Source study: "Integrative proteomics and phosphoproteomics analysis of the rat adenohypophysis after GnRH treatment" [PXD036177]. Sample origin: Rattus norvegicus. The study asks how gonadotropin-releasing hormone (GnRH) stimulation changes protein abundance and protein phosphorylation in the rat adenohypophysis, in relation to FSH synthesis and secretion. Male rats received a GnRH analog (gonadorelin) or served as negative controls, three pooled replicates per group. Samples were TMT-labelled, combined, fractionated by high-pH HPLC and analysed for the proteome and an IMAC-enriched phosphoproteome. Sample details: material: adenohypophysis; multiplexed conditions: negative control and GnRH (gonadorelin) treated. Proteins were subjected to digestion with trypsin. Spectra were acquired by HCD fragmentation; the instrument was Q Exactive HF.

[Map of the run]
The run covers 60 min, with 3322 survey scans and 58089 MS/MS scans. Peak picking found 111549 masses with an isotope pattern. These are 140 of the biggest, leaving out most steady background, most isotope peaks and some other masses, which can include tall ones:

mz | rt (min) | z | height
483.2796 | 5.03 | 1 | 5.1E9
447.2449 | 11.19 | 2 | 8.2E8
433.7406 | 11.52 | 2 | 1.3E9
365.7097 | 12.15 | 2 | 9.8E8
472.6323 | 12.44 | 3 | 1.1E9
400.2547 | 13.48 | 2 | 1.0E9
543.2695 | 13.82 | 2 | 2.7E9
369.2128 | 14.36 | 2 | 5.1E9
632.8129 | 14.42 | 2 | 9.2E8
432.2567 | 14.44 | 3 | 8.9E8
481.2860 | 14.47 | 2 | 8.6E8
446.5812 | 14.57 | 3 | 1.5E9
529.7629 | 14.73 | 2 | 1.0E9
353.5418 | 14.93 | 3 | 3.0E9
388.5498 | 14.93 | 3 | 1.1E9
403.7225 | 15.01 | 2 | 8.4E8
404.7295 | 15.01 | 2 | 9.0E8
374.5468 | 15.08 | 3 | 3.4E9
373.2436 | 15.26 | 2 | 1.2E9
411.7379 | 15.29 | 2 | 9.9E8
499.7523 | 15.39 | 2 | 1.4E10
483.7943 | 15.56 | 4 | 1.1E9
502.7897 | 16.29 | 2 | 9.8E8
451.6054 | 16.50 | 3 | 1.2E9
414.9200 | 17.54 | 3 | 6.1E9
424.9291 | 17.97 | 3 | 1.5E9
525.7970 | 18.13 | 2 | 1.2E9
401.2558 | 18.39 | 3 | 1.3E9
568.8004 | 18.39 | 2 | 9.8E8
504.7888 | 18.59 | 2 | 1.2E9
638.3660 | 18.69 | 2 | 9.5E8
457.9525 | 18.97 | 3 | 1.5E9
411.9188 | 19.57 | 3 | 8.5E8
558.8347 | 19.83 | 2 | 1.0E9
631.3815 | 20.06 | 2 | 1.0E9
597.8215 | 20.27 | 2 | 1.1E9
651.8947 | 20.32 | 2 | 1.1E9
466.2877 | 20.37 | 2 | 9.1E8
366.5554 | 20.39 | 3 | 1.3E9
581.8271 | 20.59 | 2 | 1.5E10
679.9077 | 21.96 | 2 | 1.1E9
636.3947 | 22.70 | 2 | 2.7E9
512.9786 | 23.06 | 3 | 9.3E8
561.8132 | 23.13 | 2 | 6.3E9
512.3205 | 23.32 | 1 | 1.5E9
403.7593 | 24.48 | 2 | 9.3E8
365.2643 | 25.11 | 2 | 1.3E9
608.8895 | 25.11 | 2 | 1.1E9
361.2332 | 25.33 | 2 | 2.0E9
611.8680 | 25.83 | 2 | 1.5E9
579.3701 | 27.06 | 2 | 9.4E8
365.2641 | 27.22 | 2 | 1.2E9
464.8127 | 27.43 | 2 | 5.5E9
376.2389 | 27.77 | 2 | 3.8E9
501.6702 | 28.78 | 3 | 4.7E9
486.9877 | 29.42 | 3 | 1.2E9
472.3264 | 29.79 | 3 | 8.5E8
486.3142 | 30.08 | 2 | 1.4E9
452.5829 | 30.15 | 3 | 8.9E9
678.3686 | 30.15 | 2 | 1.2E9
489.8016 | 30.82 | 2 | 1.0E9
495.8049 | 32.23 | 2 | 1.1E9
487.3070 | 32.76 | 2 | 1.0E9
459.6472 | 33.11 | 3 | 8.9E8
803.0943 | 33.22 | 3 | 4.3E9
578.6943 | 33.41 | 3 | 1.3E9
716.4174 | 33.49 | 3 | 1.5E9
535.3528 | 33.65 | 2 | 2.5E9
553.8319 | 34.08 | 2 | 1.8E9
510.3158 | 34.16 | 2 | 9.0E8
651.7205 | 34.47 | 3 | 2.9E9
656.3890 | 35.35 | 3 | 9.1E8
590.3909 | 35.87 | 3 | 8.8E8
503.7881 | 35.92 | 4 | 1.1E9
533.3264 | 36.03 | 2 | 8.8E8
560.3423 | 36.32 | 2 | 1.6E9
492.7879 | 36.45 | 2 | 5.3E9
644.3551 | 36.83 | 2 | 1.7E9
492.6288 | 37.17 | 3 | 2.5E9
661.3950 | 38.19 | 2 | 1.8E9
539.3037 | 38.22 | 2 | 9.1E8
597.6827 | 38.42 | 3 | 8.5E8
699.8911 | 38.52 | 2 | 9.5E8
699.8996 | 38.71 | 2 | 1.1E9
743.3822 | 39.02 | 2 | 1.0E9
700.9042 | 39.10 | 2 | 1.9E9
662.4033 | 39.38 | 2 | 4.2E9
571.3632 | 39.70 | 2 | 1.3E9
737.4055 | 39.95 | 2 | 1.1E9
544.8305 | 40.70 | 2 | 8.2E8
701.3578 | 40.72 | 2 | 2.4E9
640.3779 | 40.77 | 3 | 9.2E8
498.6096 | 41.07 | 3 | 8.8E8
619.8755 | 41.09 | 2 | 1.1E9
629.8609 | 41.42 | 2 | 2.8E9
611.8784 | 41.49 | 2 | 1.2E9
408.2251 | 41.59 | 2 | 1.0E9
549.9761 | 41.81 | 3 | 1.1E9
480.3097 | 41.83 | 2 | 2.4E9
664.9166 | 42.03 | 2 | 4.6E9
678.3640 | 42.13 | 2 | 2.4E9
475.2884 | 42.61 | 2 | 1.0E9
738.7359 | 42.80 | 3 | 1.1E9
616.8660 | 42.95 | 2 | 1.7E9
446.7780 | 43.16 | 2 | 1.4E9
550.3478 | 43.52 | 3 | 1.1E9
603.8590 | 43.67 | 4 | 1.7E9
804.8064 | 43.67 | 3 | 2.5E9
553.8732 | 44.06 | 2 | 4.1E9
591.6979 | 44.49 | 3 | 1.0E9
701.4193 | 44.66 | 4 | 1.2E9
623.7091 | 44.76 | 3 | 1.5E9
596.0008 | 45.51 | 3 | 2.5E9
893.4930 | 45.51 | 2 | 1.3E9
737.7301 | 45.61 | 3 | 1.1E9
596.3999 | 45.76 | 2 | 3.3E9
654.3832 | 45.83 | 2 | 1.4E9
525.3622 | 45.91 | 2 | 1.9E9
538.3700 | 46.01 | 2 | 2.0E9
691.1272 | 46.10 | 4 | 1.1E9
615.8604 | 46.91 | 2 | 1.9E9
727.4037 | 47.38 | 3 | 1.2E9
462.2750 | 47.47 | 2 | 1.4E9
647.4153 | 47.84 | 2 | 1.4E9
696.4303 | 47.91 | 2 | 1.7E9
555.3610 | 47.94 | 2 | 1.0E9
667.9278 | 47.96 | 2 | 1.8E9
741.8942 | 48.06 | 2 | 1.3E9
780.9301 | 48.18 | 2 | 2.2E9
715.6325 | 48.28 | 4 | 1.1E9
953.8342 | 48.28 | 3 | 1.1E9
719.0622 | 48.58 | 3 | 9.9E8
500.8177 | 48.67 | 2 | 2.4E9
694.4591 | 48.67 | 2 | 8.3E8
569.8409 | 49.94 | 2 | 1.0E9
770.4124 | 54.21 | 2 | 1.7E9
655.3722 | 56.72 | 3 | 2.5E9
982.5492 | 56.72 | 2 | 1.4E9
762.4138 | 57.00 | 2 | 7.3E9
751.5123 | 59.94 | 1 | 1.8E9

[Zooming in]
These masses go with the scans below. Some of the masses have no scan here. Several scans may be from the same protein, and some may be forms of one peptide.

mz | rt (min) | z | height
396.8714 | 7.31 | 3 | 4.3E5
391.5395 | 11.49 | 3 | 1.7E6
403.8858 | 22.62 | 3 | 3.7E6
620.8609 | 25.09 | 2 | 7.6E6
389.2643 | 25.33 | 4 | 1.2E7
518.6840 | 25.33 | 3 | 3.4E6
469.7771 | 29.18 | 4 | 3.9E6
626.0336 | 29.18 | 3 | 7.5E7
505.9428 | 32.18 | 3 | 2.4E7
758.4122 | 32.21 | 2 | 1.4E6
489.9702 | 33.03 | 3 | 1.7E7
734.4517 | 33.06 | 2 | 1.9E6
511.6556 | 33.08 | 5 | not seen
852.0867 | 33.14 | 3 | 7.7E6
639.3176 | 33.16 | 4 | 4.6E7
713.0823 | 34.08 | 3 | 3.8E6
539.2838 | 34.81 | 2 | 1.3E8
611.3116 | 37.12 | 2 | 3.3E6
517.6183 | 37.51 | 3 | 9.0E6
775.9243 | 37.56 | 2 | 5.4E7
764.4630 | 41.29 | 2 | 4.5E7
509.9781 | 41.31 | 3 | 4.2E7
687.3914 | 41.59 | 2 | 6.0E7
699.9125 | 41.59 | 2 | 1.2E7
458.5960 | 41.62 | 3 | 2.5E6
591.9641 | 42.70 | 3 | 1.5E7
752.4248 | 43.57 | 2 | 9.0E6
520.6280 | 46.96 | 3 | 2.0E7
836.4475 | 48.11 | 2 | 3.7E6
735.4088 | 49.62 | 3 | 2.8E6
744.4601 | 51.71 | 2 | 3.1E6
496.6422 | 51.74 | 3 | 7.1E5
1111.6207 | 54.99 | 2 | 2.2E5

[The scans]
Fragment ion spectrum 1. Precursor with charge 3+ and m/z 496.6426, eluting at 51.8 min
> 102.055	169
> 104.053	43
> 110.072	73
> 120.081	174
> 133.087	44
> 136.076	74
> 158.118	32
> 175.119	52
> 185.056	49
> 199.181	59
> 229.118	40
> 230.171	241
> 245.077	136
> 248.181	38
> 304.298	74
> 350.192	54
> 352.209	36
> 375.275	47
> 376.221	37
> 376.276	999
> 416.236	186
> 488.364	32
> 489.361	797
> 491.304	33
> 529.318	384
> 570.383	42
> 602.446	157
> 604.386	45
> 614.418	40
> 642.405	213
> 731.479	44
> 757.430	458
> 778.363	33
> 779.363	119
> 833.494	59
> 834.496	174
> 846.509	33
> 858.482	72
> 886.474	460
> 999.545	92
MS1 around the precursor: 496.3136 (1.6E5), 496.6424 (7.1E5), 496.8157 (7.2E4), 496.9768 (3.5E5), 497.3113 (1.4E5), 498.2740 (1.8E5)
Peak annotations: y1 at 376.276, y2 at 489.361, b6 at 886.474, b5 at 757.430, b3 at 529.318, tag ion at 230.171, b4 at 642.405, b2 at 416.236, imm. E at 102.055, y3 at 602.446, int(DE) at 245.077, b7 at 999.545, a6 at 858.482, y4 at 731.479, int(DL) at 229.118, y5 at 846.509
ID: [TMT6plex]-ADLLDELIK[TMT6plex] (confidence 99%)

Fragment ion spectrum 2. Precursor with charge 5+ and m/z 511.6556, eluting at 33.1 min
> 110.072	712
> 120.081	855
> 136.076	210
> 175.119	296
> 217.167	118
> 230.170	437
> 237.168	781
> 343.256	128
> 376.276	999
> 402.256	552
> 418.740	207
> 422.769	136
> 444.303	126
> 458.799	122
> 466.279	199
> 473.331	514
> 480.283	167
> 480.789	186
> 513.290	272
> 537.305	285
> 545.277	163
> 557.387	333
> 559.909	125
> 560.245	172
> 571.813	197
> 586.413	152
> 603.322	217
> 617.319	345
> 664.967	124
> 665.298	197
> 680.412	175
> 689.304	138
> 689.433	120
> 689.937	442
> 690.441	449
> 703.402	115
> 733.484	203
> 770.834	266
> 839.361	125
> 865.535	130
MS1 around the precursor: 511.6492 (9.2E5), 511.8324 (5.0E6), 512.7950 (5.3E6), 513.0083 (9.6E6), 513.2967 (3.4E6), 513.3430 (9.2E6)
Peak annotations: y1 at 376.276, imm. F at 120.081, y2^2 at 237.168, imm. H at 110.072, a2 at 402.256, y2 at 473.331, tag ion at 230.170, b11^2 at 770.834, imm. Y at 136.076, b12^3 isotope at 560.245, b3 at 545.277, b10^2 at 689.304, b12^2 at 839.361, b12^3 at 559.909
ID: [TMT6plex]-AEDSGEYHC[Carbamidomethyl]VYHFVSAPK[TMT6plex] (confidence 90%)

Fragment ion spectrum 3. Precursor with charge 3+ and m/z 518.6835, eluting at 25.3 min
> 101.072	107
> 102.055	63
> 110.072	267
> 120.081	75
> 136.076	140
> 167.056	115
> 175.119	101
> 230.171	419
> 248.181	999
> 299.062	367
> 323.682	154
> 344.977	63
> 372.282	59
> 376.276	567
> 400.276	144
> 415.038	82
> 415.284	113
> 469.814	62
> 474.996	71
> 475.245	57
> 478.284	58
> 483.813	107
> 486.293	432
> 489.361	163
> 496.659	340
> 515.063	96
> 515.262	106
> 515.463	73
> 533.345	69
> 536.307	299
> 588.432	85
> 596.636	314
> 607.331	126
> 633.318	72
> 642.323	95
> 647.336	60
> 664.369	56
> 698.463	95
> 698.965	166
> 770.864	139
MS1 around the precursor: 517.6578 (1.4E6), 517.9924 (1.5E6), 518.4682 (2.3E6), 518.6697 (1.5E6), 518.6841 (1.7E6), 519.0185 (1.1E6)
Peak annotations: y1 at 376.276, tag ion at 230.171, imm. H at 110.072, y2 at 489.361, b3^2 at 415.284, b4^2 at 483.813, y3 at 588.432, b5^2 at 533.345, imm. E at 102.055
ID: [TMT6plex]-K[TMT6plex]LEHVIK[TMT6plex] (confidence 98%)

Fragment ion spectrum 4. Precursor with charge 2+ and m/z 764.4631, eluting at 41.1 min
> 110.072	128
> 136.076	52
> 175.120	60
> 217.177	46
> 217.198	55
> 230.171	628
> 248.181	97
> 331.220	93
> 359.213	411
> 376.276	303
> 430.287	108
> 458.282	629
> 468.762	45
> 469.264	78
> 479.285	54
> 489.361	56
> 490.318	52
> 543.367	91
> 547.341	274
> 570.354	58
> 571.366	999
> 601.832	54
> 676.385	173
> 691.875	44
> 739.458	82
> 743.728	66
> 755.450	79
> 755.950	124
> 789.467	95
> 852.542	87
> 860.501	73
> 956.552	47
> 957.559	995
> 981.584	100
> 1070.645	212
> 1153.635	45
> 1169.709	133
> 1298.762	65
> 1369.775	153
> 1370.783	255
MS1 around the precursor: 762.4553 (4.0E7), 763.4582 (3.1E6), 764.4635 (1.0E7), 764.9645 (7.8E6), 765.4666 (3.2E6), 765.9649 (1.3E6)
Peak annotations: b3 at 571.366, y7 at 957.559, b2 at 458.282, tag ion at 230.171, b1 at 359.213, y1 at 376.276, y3 at 547.341, y8 at 1070.645, y4 at 676.385, y9 at 1169.709, parent-17^2 at 755.950, a2 at 430.287, b7 at 981.584, y5 at 789.467, a1 at 331.220, a3 at 543.367, b6 at 852.542, b5 at 739.458, parent-18^2 at 755.450, y6 at 860.501, y7^2 at 479.285, y2 at 490.318
ID: [TMT6plex]-EVLPALEGNK[TMT6plex] (confidence 99%)

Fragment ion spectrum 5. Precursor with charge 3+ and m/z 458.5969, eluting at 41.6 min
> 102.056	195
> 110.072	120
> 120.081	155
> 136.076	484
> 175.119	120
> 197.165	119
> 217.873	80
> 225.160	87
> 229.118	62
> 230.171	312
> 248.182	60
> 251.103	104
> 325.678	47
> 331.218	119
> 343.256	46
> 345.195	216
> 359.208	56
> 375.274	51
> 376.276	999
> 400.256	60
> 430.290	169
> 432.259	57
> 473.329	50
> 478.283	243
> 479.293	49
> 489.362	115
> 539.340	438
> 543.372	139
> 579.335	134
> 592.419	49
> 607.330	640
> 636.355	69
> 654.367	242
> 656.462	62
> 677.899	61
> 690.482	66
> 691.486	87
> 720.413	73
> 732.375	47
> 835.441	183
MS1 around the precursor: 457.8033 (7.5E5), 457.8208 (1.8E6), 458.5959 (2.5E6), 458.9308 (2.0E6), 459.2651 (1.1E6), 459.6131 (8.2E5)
Peak annotations: y1 at 376.276, b3 at 607.330, imm. Y at 136.076, y2 at 539.340, tag ion at 230.171, b2 at 478.283, y3 at 654.367, imm. E at 102.056, b5 at 835.441, imm. F at 120.081, a3 at 579.335, b1 at 331.218, b4 at 720.413, y3-18 at 636.355, int(LD) at 229.118
ID: [TMT6plex]-TFELDYK[TMT6plex] (confidence 99%)

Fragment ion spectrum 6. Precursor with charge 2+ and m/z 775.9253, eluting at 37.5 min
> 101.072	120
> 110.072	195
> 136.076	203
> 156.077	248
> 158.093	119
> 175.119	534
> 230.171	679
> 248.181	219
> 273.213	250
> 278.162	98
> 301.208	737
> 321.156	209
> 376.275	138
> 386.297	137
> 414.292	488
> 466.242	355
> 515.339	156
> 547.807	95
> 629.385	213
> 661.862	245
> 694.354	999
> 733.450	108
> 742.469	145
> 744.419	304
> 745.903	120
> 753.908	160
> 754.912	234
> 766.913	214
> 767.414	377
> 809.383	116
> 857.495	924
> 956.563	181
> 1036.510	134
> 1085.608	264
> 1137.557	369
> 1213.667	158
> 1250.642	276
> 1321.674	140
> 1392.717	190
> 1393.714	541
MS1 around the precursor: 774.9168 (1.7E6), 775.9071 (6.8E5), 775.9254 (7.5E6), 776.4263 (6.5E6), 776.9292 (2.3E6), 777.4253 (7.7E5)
Peak annotations: y5 at 694.354, b6 at 857.495, b1 at 301.208, tag ion at 230.171, y1 at 175.119, b2 at 414.292, parent-17^2 at 767.414, y9 at 1137.557, y3 at 466.242, y10 at 1250.642, b8 at 1085.608, a1 at 273.213, parent-18^2 at 766.913, b4 at 629.385, y2-17 at 321.156, imm. Y at 136.076, b7 at 956.563, b9 at 1213.667, b3 at 515.339, b5 at 742.469, a2 at 386.297, y8 at 1036.510, imm. Q at 101.072, y1-17 at 158.093, y6 at 809.383
ID: [TMT6plex]-AITNLDVEQYR (confidence 99%)

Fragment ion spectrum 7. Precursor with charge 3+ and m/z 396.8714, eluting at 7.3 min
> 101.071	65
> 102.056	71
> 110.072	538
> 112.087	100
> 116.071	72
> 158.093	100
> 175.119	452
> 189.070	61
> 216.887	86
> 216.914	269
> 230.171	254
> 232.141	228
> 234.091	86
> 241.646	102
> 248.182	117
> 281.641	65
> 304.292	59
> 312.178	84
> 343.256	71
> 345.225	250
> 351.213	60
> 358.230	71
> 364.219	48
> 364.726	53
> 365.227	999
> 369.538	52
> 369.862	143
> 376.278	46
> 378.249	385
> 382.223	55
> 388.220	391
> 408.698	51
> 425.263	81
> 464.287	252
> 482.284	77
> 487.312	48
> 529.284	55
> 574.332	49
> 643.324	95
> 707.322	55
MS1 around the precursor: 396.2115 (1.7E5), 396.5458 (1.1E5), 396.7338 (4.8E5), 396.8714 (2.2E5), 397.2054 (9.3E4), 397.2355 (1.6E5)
Peak annotations: imm. H at 110.072, y1 at 175.119, tag ion at 230.171, y3 at 345.225, y2 at 232.141, y4^2 at 241.646, y1-17 at 158.093, imm. R-17 at 112.087, b4-64 at 643.324, y4 at 482.284, imm. E at 102.056, b3-64 at 529.284, b4 at 707.322
ID: [TMT6plex]-SM[Oxidation]ENHIGR (confidence 95%)

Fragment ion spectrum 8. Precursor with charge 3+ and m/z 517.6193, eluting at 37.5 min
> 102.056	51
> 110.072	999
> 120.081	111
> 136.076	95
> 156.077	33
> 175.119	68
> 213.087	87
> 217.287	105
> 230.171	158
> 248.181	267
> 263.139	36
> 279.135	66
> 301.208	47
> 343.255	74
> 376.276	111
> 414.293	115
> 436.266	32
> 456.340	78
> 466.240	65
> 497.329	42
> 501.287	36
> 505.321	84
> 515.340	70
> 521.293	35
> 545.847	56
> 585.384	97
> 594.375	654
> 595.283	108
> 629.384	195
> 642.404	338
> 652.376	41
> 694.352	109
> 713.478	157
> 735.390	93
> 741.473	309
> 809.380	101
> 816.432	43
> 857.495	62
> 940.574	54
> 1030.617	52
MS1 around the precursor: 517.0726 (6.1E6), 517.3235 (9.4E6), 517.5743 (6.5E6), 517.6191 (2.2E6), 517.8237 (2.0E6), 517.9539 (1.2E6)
Same neutral mass as scan 6, at another charge and at about the same time. Shared peaks include scan 6's b2, b3, b4, b6, y1, y3, y5 and y6.
Peak annotations: b4 at 629.384, tag ion at 230.171, b2 at 414.293, y5 at 694.352, y4 at 595.283, y6 at 809.380, imm. Y at 136.076, b3 at 515.340, y1 at 175.119, y3 at 466.240, b6 at 857.495, imm. E at 102.056, b1 at 301.208, b3-18 at 497.329
ID: [TMT6plex]-AITNLDVEQYR (confidence 99%)

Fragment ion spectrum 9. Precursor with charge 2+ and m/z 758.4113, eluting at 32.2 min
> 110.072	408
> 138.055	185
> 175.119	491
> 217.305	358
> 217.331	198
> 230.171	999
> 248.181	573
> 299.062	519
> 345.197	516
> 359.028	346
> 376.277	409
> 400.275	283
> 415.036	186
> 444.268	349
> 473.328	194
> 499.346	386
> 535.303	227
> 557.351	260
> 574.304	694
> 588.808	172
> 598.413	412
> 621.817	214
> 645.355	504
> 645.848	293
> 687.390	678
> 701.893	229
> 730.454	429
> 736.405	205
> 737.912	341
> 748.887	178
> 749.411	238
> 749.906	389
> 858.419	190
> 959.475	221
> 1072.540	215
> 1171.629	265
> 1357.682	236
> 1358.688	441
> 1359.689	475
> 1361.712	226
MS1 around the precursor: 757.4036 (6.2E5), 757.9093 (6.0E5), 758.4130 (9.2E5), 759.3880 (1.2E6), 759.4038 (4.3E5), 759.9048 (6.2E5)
Peak annotations: tag ion at 230.171, b1 at 345.197, y1 at 175.119, imm. H at 110.072, parent-17^2 at 749.906, b2 at 444.268, y10 at 1171.629, b3 at 557.351, parent-18^2 at 749.411, y4 at 535.303, y8 at 959.475, y9 at 1072.540, b9^2 at 621.817, y7 at 858.419
ID: [TMT6plex]-DVLTGHEFNVR (confidence 99%)

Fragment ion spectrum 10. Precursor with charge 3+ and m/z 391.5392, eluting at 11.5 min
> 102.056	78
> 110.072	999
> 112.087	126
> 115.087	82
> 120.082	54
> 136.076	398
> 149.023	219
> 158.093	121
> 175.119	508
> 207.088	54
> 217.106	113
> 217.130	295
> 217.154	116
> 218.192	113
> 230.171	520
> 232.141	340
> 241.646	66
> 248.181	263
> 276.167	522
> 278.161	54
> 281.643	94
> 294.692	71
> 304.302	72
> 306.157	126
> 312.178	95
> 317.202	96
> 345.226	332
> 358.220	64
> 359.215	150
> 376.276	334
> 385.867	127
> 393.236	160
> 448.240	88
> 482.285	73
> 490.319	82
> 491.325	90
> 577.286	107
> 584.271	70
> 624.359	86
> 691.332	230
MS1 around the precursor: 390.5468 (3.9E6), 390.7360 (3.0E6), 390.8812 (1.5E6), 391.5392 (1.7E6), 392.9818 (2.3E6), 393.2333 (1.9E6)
Relative to scan 7, this peptide measures about 16.00 Da lighter. Recurring here: that scan's y1, y2, y3, y4 and y4^2. Moved by the same mass: scan 7's b4 to 691.332.
Peak annotations: imm. H at 110.072, tag ion at 230.171, y1 at 175.119, y2 at 232.141, y3 at 345.226, b4 at 691.332, parent-17^3 at 385.867, imm. R-17 at 112.087, y1-17 at 158.093, b3 at 577.286, b1 at 317.202, b2 at 448.240, imm. E at 102.056, y4 at 482.285, y4^2 at 241.646
ID: [TMT6plex]-SMENHIGR (confidence 99%)

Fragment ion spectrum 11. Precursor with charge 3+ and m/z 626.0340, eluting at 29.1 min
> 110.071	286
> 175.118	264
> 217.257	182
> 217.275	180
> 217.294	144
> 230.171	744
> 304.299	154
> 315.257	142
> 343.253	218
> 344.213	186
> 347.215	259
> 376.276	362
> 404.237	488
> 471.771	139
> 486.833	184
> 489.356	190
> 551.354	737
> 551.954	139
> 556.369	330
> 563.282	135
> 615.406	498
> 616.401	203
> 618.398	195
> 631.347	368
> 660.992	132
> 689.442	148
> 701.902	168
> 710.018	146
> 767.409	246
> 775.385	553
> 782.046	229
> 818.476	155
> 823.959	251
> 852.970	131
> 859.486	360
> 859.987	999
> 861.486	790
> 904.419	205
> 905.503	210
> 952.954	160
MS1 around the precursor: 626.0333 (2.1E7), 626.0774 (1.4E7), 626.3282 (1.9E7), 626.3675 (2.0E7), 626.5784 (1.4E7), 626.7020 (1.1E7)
Peak annotations: tag ion at 230.171, y6^2 at 551.354, b5 at 775.385, y4 at 615.406, b7^2 at 631.347, y1 at 376.276, y10^2 at 767.409, b1 at 343.253, b6 at 904.419, y5^2 at 486.833, y9^2 at 701.902, a1 at 315.257
ID: [TMT6plex]-LMGEDEK[TMT6plex]PAAK[TMT6plex] (confidence 99%)

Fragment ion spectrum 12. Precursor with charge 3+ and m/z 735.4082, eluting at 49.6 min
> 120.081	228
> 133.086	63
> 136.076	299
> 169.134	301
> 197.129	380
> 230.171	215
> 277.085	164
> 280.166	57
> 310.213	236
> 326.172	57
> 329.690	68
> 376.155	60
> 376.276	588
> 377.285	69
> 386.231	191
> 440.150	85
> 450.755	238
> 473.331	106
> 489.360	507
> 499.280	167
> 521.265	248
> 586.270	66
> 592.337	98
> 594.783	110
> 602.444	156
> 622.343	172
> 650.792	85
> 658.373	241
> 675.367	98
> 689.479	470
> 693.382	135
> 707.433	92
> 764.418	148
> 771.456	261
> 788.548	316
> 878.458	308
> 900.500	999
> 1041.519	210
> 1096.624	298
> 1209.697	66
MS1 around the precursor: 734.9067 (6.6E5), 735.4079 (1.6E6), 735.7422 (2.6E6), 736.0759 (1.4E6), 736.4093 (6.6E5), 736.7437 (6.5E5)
Peak annotations: y1 at 376.276, y2 at 489.360, y4 at 689.479, y5 at 788.548, b7 at 878.458, imm. Y at 136.076, tag ion at 230.171, b8 at 1041.519, y3 at 602.444, b6 at 764.418, b5 at 693.382, b5-18 at 675.367, b4 at 592.337, int(YM[Oxidation]E) at 440.150, int(M[Oxidation]EV) at 376.155
ID: [TMT6plex]-YGAATANYM[Oxidation]EVVSLLK[TMT6plex] (confidence 99%)

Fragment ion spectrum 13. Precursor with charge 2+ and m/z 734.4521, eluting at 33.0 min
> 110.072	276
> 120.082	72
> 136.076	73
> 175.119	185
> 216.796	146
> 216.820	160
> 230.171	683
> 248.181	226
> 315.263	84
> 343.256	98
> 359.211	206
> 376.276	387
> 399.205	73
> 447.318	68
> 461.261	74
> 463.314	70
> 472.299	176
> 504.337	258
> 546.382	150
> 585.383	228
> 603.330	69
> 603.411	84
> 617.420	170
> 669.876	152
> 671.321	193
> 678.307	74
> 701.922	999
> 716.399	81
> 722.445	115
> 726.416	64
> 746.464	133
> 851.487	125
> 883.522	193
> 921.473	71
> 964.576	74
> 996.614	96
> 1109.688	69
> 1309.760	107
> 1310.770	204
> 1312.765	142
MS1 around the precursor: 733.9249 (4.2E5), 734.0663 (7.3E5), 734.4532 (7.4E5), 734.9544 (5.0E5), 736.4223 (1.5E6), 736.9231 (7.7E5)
Peak annotations: tag ion at 230.171, y1 at 376.276, imm. H at 110.072, y2 at 504.337, b3 at 585.383, b1 at 359.211, y5 at 883.522, b2 at 472.299, y3 at 617.420, y4 at 746.464, b5 at 851.487, b4 at 722.445, y6 at 996.614, b6 at 964.576, y7 at 1109.688
ID: [TMT6plex]-EILHEIQK[TMT6plex] (confidence 99%)

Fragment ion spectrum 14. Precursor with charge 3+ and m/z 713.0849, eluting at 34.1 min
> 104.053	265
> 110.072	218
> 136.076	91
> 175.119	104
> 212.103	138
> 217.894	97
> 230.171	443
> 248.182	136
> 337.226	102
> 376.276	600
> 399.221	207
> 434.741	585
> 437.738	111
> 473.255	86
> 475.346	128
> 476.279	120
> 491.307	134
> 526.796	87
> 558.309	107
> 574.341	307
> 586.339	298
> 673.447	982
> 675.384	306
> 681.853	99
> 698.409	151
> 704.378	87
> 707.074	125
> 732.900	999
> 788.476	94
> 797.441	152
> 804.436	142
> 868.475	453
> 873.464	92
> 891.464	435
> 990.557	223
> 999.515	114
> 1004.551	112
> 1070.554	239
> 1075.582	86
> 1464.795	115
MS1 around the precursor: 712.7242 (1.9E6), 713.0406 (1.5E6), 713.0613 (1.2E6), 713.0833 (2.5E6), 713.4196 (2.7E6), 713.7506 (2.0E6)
Peak annotations: b11^2 at 732.900, y4 at 673.447, y1 at 376.276, tag ion at 230.171, b10^2 at 675.384, y2 at 475.346, parent-18^3 at 707.074, b6^2 at 476.279, b11 at 1464.795, y4^2 at 337.226, y5 at 788.476, b7^2 at 526.796
ID: [TMT6plex]-LERPPETPTVDPTVK[TMT6plex] (confidence 90%)

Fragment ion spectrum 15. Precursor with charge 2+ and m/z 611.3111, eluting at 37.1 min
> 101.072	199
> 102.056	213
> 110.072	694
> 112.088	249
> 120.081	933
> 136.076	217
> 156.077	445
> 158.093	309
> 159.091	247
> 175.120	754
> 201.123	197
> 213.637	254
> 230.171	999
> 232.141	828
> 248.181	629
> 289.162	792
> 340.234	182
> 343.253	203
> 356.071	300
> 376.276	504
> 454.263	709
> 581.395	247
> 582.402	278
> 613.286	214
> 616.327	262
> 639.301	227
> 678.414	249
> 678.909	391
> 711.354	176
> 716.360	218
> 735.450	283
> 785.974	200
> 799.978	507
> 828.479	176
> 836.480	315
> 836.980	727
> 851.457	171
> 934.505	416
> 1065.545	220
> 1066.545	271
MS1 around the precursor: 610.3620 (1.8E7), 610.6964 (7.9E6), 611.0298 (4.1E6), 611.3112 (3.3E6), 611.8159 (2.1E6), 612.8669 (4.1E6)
Peak annotations: tag ion at 230.171, imm. H at 110.072, y1 at 156.077, b8 at 1066.545, b3 at 639.301, imm. Y at 136.076, b5 at 851.457
ID: [TMT6plex]-MYDLVAGSH (confidence 35%)

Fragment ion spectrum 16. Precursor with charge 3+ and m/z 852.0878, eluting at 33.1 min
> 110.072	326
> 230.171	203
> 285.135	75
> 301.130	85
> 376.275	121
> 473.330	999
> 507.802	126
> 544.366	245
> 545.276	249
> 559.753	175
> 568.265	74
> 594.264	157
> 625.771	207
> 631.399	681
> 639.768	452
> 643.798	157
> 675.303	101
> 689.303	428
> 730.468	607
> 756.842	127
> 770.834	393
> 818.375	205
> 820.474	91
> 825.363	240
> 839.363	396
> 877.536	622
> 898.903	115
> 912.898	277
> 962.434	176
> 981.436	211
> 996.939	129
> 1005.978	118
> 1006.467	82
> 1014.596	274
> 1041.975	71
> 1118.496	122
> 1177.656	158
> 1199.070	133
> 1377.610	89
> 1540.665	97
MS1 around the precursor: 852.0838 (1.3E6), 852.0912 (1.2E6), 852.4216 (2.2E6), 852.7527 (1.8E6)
Same neutral mass as scan 2, at another charge and at about the same time. The peaks in common include that scan's b3, b10^2, b11^2, b12^2, y1 and y2.
Peak annotations: y2 at 473.330, y4 at 631.399, y6 at 877.536, y5 at 730.468, b9^2 at 639.768, b10^2 at 689.303, b12^2 at 839.363, b11^2 at 770.834, imm. H at 110.072, b13^2 at 912.898, y7 at 1014.596, b3 at 545.276, y3 at 544.366, b7 at 981.436, b6 at 818.375, tag ion at 230.171, b14^2 at 962.434, b8^2 at 559.753, y8 at 1177.656, b15-18^2 at 996.939, y7^2 at 507.802, b8 at 1118.496, y1 at 376.275, b11 at 1540.665, int(YH) at 301.130, int(HF) at 285.135
ID: [TMT6plex]-AEDSGEYHC[Carbamidomethyl]VYHFVSAPK[TMT6plex] (confidence 99%)

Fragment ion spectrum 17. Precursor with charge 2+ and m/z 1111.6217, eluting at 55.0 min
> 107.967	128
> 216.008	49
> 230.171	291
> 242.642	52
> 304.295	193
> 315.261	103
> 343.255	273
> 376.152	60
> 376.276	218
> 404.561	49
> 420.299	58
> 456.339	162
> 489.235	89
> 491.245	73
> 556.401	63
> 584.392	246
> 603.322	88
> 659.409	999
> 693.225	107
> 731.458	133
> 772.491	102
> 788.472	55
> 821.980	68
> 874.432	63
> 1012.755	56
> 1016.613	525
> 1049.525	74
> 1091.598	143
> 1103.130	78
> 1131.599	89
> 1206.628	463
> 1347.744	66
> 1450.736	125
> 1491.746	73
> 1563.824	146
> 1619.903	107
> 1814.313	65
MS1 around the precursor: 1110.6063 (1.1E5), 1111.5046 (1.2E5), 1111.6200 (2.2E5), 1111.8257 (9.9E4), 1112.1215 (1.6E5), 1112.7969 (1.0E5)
Peak annotations: y3 at 659.409, y6 at 1016.613, b9 at 1206.628, tag ion at 230.171, b1 at 343.255, b3 at 584.392, y1 at 376.276, b2 at 456.339, b12 at 1563.824, b8 at 1091.598, b4 at 731.458, b11 at 1450.736, a1 at 315.261, y4 at 772.491, y11 at 1491.746, a3 at 556.401, b5 at 788.472
ID: [TMT6plex]-IIQFGSTDDPFLPWK[TMT6plex] (confidence 99%)

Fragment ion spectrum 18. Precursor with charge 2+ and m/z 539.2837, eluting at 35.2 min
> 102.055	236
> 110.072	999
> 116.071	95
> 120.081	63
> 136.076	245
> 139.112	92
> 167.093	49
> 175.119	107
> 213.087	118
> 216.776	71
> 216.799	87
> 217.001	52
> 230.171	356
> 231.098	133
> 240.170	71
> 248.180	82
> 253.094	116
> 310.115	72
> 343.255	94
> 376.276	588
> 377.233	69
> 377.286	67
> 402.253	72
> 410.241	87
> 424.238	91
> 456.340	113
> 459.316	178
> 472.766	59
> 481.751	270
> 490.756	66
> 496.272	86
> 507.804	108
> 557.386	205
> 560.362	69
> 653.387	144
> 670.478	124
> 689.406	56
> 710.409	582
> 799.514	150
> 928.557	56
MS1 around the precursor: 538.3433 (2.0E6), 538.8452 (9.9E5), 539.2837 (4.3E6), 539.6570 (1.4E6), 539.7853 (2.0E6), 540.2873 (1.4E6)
Peak annotations: imm. H at 110.072, b4 at 710.409, tag ion at 230.171, b6^2 at 481.751, imm. Y at 136.076, b3 at 653.387, y2 at 231.098, y2-18 at 213.087, int(HD) at 253.094, y1 at 116.071, b5^2 at 424.238, int(GHD) at 310.115, imm. F at 120.081
ID: [TMT6plex]-FYIGHDP (confidence 98%)

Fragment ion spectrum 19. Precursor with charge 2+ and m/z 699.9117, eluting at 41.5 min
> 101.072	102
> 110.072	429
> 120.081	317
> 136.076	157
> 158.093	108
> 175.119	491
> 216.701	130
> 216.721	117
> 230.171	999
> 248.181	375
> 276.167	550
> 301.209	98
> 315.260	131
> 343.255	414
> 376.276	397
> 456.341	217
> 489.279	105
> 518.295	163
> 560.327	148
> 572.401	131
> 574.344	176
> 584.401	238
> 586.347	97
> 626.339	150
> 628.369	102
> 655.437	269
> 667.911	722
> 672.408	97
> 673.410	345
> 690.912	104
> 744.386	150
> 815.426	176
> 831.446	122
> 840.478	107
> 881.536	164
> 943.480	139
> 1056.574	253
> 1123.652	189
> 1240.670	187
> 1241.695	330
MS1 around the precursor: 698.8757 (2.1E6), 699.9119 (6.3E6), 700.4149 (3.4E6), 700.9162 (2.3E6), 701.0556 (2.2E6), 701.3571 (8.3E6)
Peak annotations: tag ion at 230.171, y2 at 276.167, y1 at 175.119, b1 at 343.255, b4 at 655.437, y9 at 1056.574, b3 at 584.401, b2 at 456.341, b8 at 1123.652, y7 at 815.426, b6 at 881.536, y4 at 518.295, y6 at 744.386, y8 at 943.480, a1 at 315.260, y1-17 at 158.093, parent-18^2 at 690.912, imm. Q at 101.072
ID: [TMT6plex]-LLQAPELETR (confidence 99%)

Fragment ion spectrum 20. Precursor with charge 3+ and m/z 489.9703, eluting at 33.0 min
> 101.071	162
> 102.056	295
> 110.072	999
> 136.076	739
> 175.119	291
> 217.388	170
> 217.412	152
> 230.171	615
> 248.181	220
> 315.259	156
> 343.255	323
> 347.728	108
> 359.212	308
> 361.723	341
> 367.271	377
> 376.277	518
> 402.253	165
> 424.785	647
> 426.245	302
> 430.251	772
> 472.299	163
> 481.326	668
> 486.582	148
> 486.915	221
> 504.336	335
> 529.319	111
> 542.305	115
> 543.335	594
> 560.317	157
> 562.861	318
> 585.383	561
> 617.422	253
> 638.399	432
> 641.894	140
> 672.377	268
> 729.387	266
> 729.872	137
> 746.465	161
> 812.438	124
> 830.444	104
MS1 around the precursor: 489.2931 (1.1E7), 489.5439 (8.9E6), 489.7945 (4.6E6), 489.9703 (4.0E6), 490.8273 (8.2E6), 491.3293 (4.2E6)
Same neutral mass as scan 13, at another charge and at about the same time. The peaks in common include scan 13's b1, b2, b3, y1, y2, y3 and y4.
Peak annotations: imm. H at 110.072, tag ion at 230.171, b3 at 585.383, y1 at 376.277, b4^2 at 361.723, y2 at 504.336, b1 at 359.212, b5^2 at 426.245, imm. E at 102.056, y3 at 617.422, b2 at 472.299, imm. Q at 101.071, y4 at 746.465
ID: [TMT6plex]-EILHEIQK[TMT6plex] (confidence 99%)

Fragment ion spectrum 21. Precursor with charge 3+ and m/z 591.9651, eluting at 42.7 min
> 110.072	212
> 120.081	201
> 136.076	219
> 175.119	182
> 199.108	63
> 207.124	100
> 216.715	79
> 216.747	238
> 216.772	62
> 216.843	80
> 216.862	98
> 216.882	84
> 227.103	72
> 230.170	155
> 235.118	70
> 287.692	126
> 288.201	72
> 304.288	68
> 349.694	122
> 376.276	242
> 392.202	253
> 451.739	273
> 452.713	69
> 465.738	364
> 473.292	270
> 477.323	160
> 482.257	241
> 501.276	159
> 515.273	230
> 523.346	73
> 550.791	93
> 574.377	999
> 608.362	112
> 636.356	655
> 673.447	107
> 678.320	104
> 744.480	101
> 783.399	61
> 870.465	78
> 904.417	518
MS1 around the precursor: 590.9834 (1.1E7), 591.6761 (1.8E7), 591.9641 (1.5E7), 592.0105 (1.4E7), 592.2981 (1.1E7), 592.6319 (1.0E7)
Peak annotations: b4 at 636.356, y6 at 904.417, b3 at 473.292, imm. Y at 136.076, imm. H at 110.072, y1 at 175.119, tag ion at 230.170, a4 at 608.362, y4 at 678.320, b6 at 870.465, y6^2 at 452.713
ID: [TMT6plex]-SVGYPHPEWMWR (confidence 90%)
Likely interfering peptide: [TMT6plex]-DHPFGFVAVPTK[TMT6plex], 3+, precursor 591.68. Ions: y1 at 376.276, y2 at 477.323, b2 at 482.257, y3 at 574.377, y4 at 673.447, y5 at 744.480, b5 at 783.399

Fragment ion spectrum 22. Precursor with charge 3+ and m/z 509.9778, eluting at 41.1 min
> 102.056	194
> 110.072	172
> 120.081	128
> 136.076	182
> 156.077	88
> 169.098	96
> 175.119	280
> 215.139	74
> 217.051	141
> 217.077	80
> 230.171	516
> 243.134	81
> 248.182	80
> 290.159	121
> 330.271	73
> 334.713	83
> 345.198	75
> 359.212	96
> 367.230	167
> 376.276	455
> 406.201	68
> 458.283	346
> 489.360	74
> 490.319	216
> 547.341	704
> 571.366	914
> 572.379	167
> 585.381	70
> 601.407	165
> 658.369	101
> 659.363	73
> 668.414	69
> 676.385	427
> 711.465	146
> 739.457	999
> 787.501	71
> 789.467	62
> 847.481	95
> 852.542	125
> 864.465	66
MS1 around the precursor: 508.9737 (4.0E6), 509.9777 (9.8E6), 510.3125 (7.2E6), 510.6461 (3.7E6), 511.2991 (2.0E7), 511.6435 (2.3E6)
The same neutral mass as scan 4, at another charge and at about the same time. The peaks in common include scan 4's b3, b5, b6, y1, y2, y3, y4 and y5.
Peak annotations: b5 at 739.457, b3 at 571.366, y3 at 547.341, tag ion at 230.171, y1 at 376.276, y4 at 676.385, b2 at 458.283, y2 at 490.319, imm. E at 102.056, a5 at 711.465, b6 at 852.542, y4-18 at 658.369, b1 at 359.212, int(PA) at 169.098, int(LE) at 243.134, int(LE-28) at 215.139, y4-17 at 659.363, b4 at 668.414, y5 at 789.467
ID: [TMT6plex]-EVLPALEGNK[TMT6plex] (confidence 99%)

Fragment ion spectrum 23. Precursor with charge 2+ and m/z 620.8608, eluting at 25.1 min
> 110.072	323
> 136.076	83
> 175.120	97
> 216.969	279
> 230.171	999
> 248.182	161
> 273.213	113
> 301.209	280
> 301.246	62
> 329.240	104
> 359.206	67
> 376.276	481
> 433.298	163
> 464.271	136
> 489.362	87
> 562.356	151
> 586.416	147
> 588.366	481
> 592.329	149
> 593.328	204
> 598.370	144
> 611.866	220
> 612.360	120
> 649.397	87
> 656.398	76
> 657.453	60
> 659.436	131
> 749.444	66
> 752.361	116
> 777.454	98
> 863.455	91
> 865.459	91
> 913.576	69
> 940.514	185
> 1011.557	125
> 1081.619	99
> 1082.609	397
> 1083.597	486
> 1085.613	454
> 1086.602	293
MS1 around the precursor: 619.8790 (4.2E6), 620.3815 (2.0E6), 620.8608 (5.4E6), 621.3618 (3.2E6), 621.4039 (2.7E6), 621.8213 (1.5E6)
Peak annotations: tag ion at 230.171, y1 at 376.276, b1 at 301.209, parent-18^2 at 611.866, y6 at 940.514, b3 at 592.329, b2 at 464.271, a1 at 273.213, y5 at 777.454, b6 at 865.459, y4 at 649.397, imm. Y at 136.076
ID: [TMT6plex]-AYQAAMK[TMT6plex] (confidence 90%)
Likely interfering peptide: [TMT6plex]-VQQAPIK[TMT6plex], 2+, precursor 621.40. Ions: y2 at 489.362, y3 at 586.416, b4 at 656.398, y4 at 657.453, y6 at 913.576

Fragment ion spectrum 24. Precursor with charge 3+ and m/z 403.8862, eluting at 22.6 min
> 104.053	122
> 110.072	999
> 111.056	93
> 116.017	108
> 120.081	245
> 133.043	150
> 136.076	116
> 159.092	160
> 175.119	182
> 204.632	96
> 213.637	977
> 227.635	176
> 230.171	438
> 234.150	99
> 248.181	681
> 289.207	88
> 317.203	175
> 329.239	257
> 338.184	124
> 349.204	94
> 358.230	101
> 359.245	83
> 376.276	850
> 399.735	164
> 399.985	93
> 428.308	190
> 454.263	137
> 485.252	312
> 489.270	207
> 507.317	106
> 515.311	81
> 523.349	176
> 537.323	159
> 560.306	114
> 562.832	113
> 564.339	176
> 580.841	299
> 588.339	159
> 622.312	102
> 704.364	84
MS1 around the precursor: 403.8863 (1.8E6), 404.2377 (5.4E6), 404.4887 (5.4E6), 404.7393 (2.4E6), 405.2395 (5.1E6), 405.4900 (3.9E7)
Peak annotations: imm. H at 110.072, tag ion at 230.171, y3 at 485.252, b1 at 329.239, imm. F at 120.081, b2 at 428.308, y1 at 175.119, b3 at 588.339, imm. C(cam) at 133.043, y2 at 338.184, imm. Y at 136.076, y4 at 622.312
ID: [TMT6plex]-VVC[Carbamidomethyl]HFYR (confidence 99%)

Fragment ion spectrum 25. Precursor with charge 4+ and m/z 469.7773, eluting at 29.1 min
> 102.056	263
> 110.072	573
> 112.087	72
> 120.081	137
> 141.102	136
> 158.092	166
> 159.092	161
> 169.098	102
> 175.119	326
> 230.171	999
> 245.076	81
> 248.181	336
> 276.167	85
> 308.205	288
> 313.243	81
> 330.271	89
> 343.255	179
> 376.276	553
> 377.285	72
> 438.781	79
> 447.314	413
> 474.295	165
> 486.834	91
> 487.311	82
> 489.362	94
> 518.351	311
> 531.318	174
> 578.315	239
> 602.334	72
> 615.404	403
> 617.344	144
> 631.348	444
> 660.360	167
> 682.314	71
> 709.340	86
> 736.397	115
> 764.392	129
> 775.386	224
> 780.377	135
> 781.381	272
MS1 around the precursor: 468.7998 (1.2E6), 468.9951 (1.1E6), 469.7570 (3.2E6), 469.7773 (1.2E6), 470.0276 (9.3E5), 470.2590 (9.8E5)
Same neutral mass as scan 11, at another charge and at about the same time. The peaks in common include scan 11's b1, b5, b7^2, y1, y4 and y5^2.
Peak annotations: tag ion at 230.171, y1 at 376.276, b7^2 at 631.348, y2 at 447.314, y4 at 615.404, y3 at 518.351, y4^2 at 308.205, imm. E at 102.056, b5 at 775.386, b1 at 343.255, b3 at 531.318, b4 at 660.360, b2 at 474.295, y5^2 at 486.834, int(DEK[TMT6plex]) at 602.334
ID: [TMT6plex]-LMGEDEK[TMT6plex]PAAK[TMT6plex] (confidence 99%)

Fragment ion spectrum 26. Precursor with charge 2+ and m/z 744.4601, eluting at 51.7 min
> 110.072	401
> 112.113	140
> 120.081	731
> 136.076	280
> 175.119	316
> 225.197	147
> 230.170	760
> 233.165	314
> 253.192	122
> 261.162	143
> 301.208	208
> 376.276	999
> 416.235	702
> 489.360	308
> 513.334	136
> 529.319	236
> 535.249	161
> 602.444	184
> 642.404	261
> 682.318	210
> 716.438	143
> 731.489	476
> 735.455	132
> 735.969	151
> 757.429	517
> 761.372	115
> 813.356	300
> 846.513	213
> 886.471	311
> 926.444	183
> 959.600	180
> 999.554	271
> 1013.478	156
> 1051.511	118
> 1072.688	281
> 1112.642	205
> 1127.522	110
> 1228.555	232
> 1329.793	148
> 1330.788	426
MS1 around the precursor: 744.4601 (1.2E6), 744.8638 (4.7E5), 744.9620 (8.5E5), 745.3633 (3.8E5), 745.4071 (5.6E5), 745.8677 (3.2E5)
Same neutral mass as scan 1, in a different charge state and at about the same time. Recurring here: that scan's b5, b6, b7, y1, y2, y3, y4 and y5.
Peak annotations: y1 at 376.276, tag ion at 230.170, b2 at 416.235, b5 at 757.429, y4 at 731.489, b6 at 886.471, y2 at 489.360, y7 at 1072.688, b7 at 999.554, b4 at 642.404, b3 at 529.319, y5 at 846.513, b1 at 301.208, b8 at 1112.642, y3 at 602.444, y6 at 959.600, parent-18^2 at 735.455
ID: [TMT6plex]-ADLLDELIK[TMT6plex] (confidence 99%)

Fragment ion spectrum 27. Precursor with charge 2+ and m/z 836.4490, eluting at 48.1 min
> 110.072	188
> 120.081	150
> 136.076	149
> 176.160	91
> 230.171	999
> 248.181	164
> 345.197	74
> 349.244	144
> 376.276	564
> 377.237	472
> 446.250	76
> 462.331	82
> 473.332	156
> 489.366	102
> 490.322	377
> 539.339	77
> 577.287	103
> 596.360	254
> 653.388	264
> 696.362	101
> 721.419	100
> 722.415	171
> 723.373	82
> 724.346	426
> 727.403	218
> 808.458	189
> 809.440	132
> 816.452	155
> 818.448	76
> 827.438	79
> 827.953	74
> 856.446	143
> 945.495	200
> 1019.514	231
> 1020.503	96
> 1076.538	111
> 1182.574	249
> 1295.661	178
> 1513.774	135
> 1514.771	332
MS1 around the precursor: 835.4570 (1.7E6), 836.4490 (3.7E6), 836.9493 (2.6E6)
Peak annotations: tag ion at 230.171, y1 at 376.276, b1 at 377.237, b2 at 490.322, b3 at 653.388, y3 at 596.360, y7 at 1182.574, y6 at 1019.514, y4 at 727.403, b5 at 945.495, y8 at 1295.661, b4 at 816.452, imm. F at 120.081, imm. Y at 136.076, a1 at 349.244, y5 at 856.446, b6 at 1076.538, a2 at 462.331, parent-18^2 at 827.438, y2 at 539.339
ID: [TMT6plex]-FLYYEMGYK[TMT6plex] (confidence 99%)

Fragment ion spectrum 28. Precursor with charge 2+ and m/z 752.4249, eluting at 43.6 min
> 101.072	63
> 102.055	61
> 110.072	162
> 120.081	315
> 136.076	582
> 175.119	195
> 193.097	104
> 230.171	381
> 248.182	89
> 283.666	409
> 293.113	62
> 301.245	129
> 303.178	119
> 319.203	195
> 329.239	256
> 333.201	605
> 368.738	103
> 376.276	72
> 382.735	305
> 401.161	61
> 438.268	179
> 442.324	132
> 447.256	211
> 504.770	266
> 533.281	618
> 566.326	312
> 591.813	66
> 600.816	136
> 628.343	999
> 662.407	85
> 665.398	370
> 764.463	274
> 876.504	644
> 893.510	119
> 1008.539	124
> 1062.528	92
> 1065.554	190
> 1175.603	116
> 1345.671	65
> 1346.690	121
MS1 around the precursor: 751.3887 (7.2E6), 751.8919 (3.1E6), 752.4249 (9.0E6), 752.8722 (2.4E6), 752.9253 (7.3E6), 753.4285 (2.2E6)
Peak annotations: y6 at 628.343, b6 at 876.504, imm. Y at 136.076, tag ion at 230.171, b1 at 329.239, y1 at 175.119, b2 at 442.324, a1 at 301.245, y3 at 303.178, y11 at 1175.603, y10 at 1062.528, b4 at 662.407, imm. E at 102.055
ID: [TMT6plex]-VLGYVDPVEAGR (confidence 99%)

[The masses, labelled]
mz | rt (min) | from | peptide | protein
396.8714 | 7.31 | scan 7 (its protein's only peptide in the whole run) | [TMT6plex]-SM[Oxidation]ENHIGR | Lrrfip1 (rests on one peptide)
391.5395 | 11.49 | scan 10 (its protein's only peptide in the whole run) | [TMT6plex]-SMENHIGR | Lrrfip1 (rests on one peptide)
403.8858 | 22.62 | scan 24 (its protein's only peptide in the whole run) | [TMT6plex]-VVC[Carbamidomethyl]HFYR | Txndc9 (rests on one peptide)
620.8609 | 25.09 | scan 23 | [TMT6plex]-AYQAAMK[TMT6plex] | Ccnt1
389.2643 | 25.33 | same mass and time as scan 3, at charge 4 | [TMT6plex]-K[TMT6plex]LEHVIK[TMT6plex] | Ccnt1
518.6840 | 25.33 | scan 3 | [TMT6plex]-K[TMT6plex]LEHVIK[TMT6plex] | Ccnt1
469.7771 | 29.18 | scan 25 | [TMT6plex]-LMGEDEK[TMT6plex]PAAK[TMT6plex] | Pfdn2
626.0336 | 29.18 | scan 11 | [TMT6plex]-LMGEDEK[TMT6plex]PAAK[TMT6plex] | Pfdn2
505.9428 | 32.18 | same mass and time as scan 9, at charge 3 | [TMT6plex]-DVLTGHEFNVR | Gpd2
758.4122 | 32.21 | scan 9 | [TMT6plex]-DVLTGHEFNVR | Gpd2
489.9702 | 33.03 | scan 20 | [TMT6plex]-EILHEIQK[TMT6plex] | Eif2ak4
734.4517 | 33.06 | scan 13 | [TMT6plex]-EILHEIQK[TMT6plex] | Eif2ak4
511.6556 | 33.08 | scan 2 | [TMT6plex]-AEDSGEYHC[Carbamidomethyl]VYHFVSAPK[TMT6plex] | Nptn
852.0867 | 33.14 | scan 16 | [TMT6plex]-AEDSGEYHC[Carbamidomethyl]VYHFVSAPK[TMT6plex] | Nptn
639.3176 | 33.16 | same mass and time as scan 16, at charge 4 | [TMT6plex]-AEDSGEYHC[Carbamidomethyl]VYHFVSAPK[TMT6plex] | Nptn
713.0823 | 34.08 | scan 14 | [TMT6plex]-LERPPETPTVDPTVK[TMT6plex] | Chd4
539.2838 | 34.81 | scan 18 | [TMT6plex]-FYIGHDP | Ndufa6
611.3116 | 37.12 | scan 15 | [TMT6plex]-MYDLVAGSH (only a guess) | Gpd2, if the peptide is right
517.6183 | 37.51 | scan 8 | [TMT6plex]-AITNLDVEQYR | Gpd2
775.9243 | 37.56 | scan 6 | [TMT6plex]-AITNLDVEQYR | Gpd2
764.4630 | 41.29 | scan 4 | [TMT6plex]-EVLPALEGNK[TMT6plex] | Pfdn2
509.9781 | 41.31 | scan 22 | [TMT6plex]-EVLPALEGNK[TMT6plex] | Pfdn2
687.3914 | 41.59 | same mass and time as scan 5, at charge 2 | [TMT6plex]-TFELDYK[TMT6plex] | Glb1
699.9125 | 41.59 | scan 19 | [TMT6plex]-LLQAPELETR | Sarm1
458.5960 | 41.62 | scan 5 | [TMT6plex]-TFELDYK[TMT6plex] | Glb1
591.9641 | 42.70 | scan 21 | [TMT6plex]-SVGYPHPEWMWR | Nptn
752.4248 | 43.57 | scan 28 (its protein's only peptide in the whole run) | [TMT6plex]-VLGYVDPVEAGR | Ficd (rests on one peptide)
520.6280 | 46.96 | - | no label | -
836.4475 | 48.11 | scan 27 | [TMT6plex]-FLYYEMGYK[TMT6plex] | Gpd2
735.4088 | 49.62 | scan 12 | [TMT6plex]-YGAATANYM[Oxidation]EVVSLLK[TMT6plex] | Gpd2
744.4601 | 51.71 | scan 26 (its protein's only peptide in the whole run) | [TMT6plex]-ADLLDELIK[TMT6plex] | Zbtb33 (rests on one peptide)
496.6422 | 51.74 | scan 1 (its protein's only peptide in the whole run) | [TMT6plex]-ADLLDELIK[TMT6plex] | Zbtb33 (rests on one peptide)
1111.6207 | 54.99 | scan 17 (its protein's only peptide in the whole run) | [TMT6plex]-IIQFGSTDDPFLPWK[TMT6plex] | Rbbp9 (rests on one peptide)

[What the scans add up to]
- Scans 2, 16 and 21: 2 peptides of Neuroplastin (Nptn, P97546). These scans cover residues 209-226 and 260-271 of its 393 residues.
- Scans 3 and 23: 2 peptides of Cyclin-T1 (Ccnt1, A0ABK0LWR1). These scans cover residues 100-106 and 260-266 of its 724 residues.
- Scans 4, 11, 22 and 25: 2 peptides of Prefoldin subunit 2 (Pfdn2, B0BN18). These scans cover residues 85-94 and 126-136 of its 154 residues.
- Scans 6, 8, 9, 12 and 27: 4 peptides of Glycerol-3-phosphate dehydrogenase, mitochondrial (Gpd2, P35571). These scans cover residues 125-135, 239-254, 272-282 and 598-606 of its 727 residues. Scan 15 may belong here too.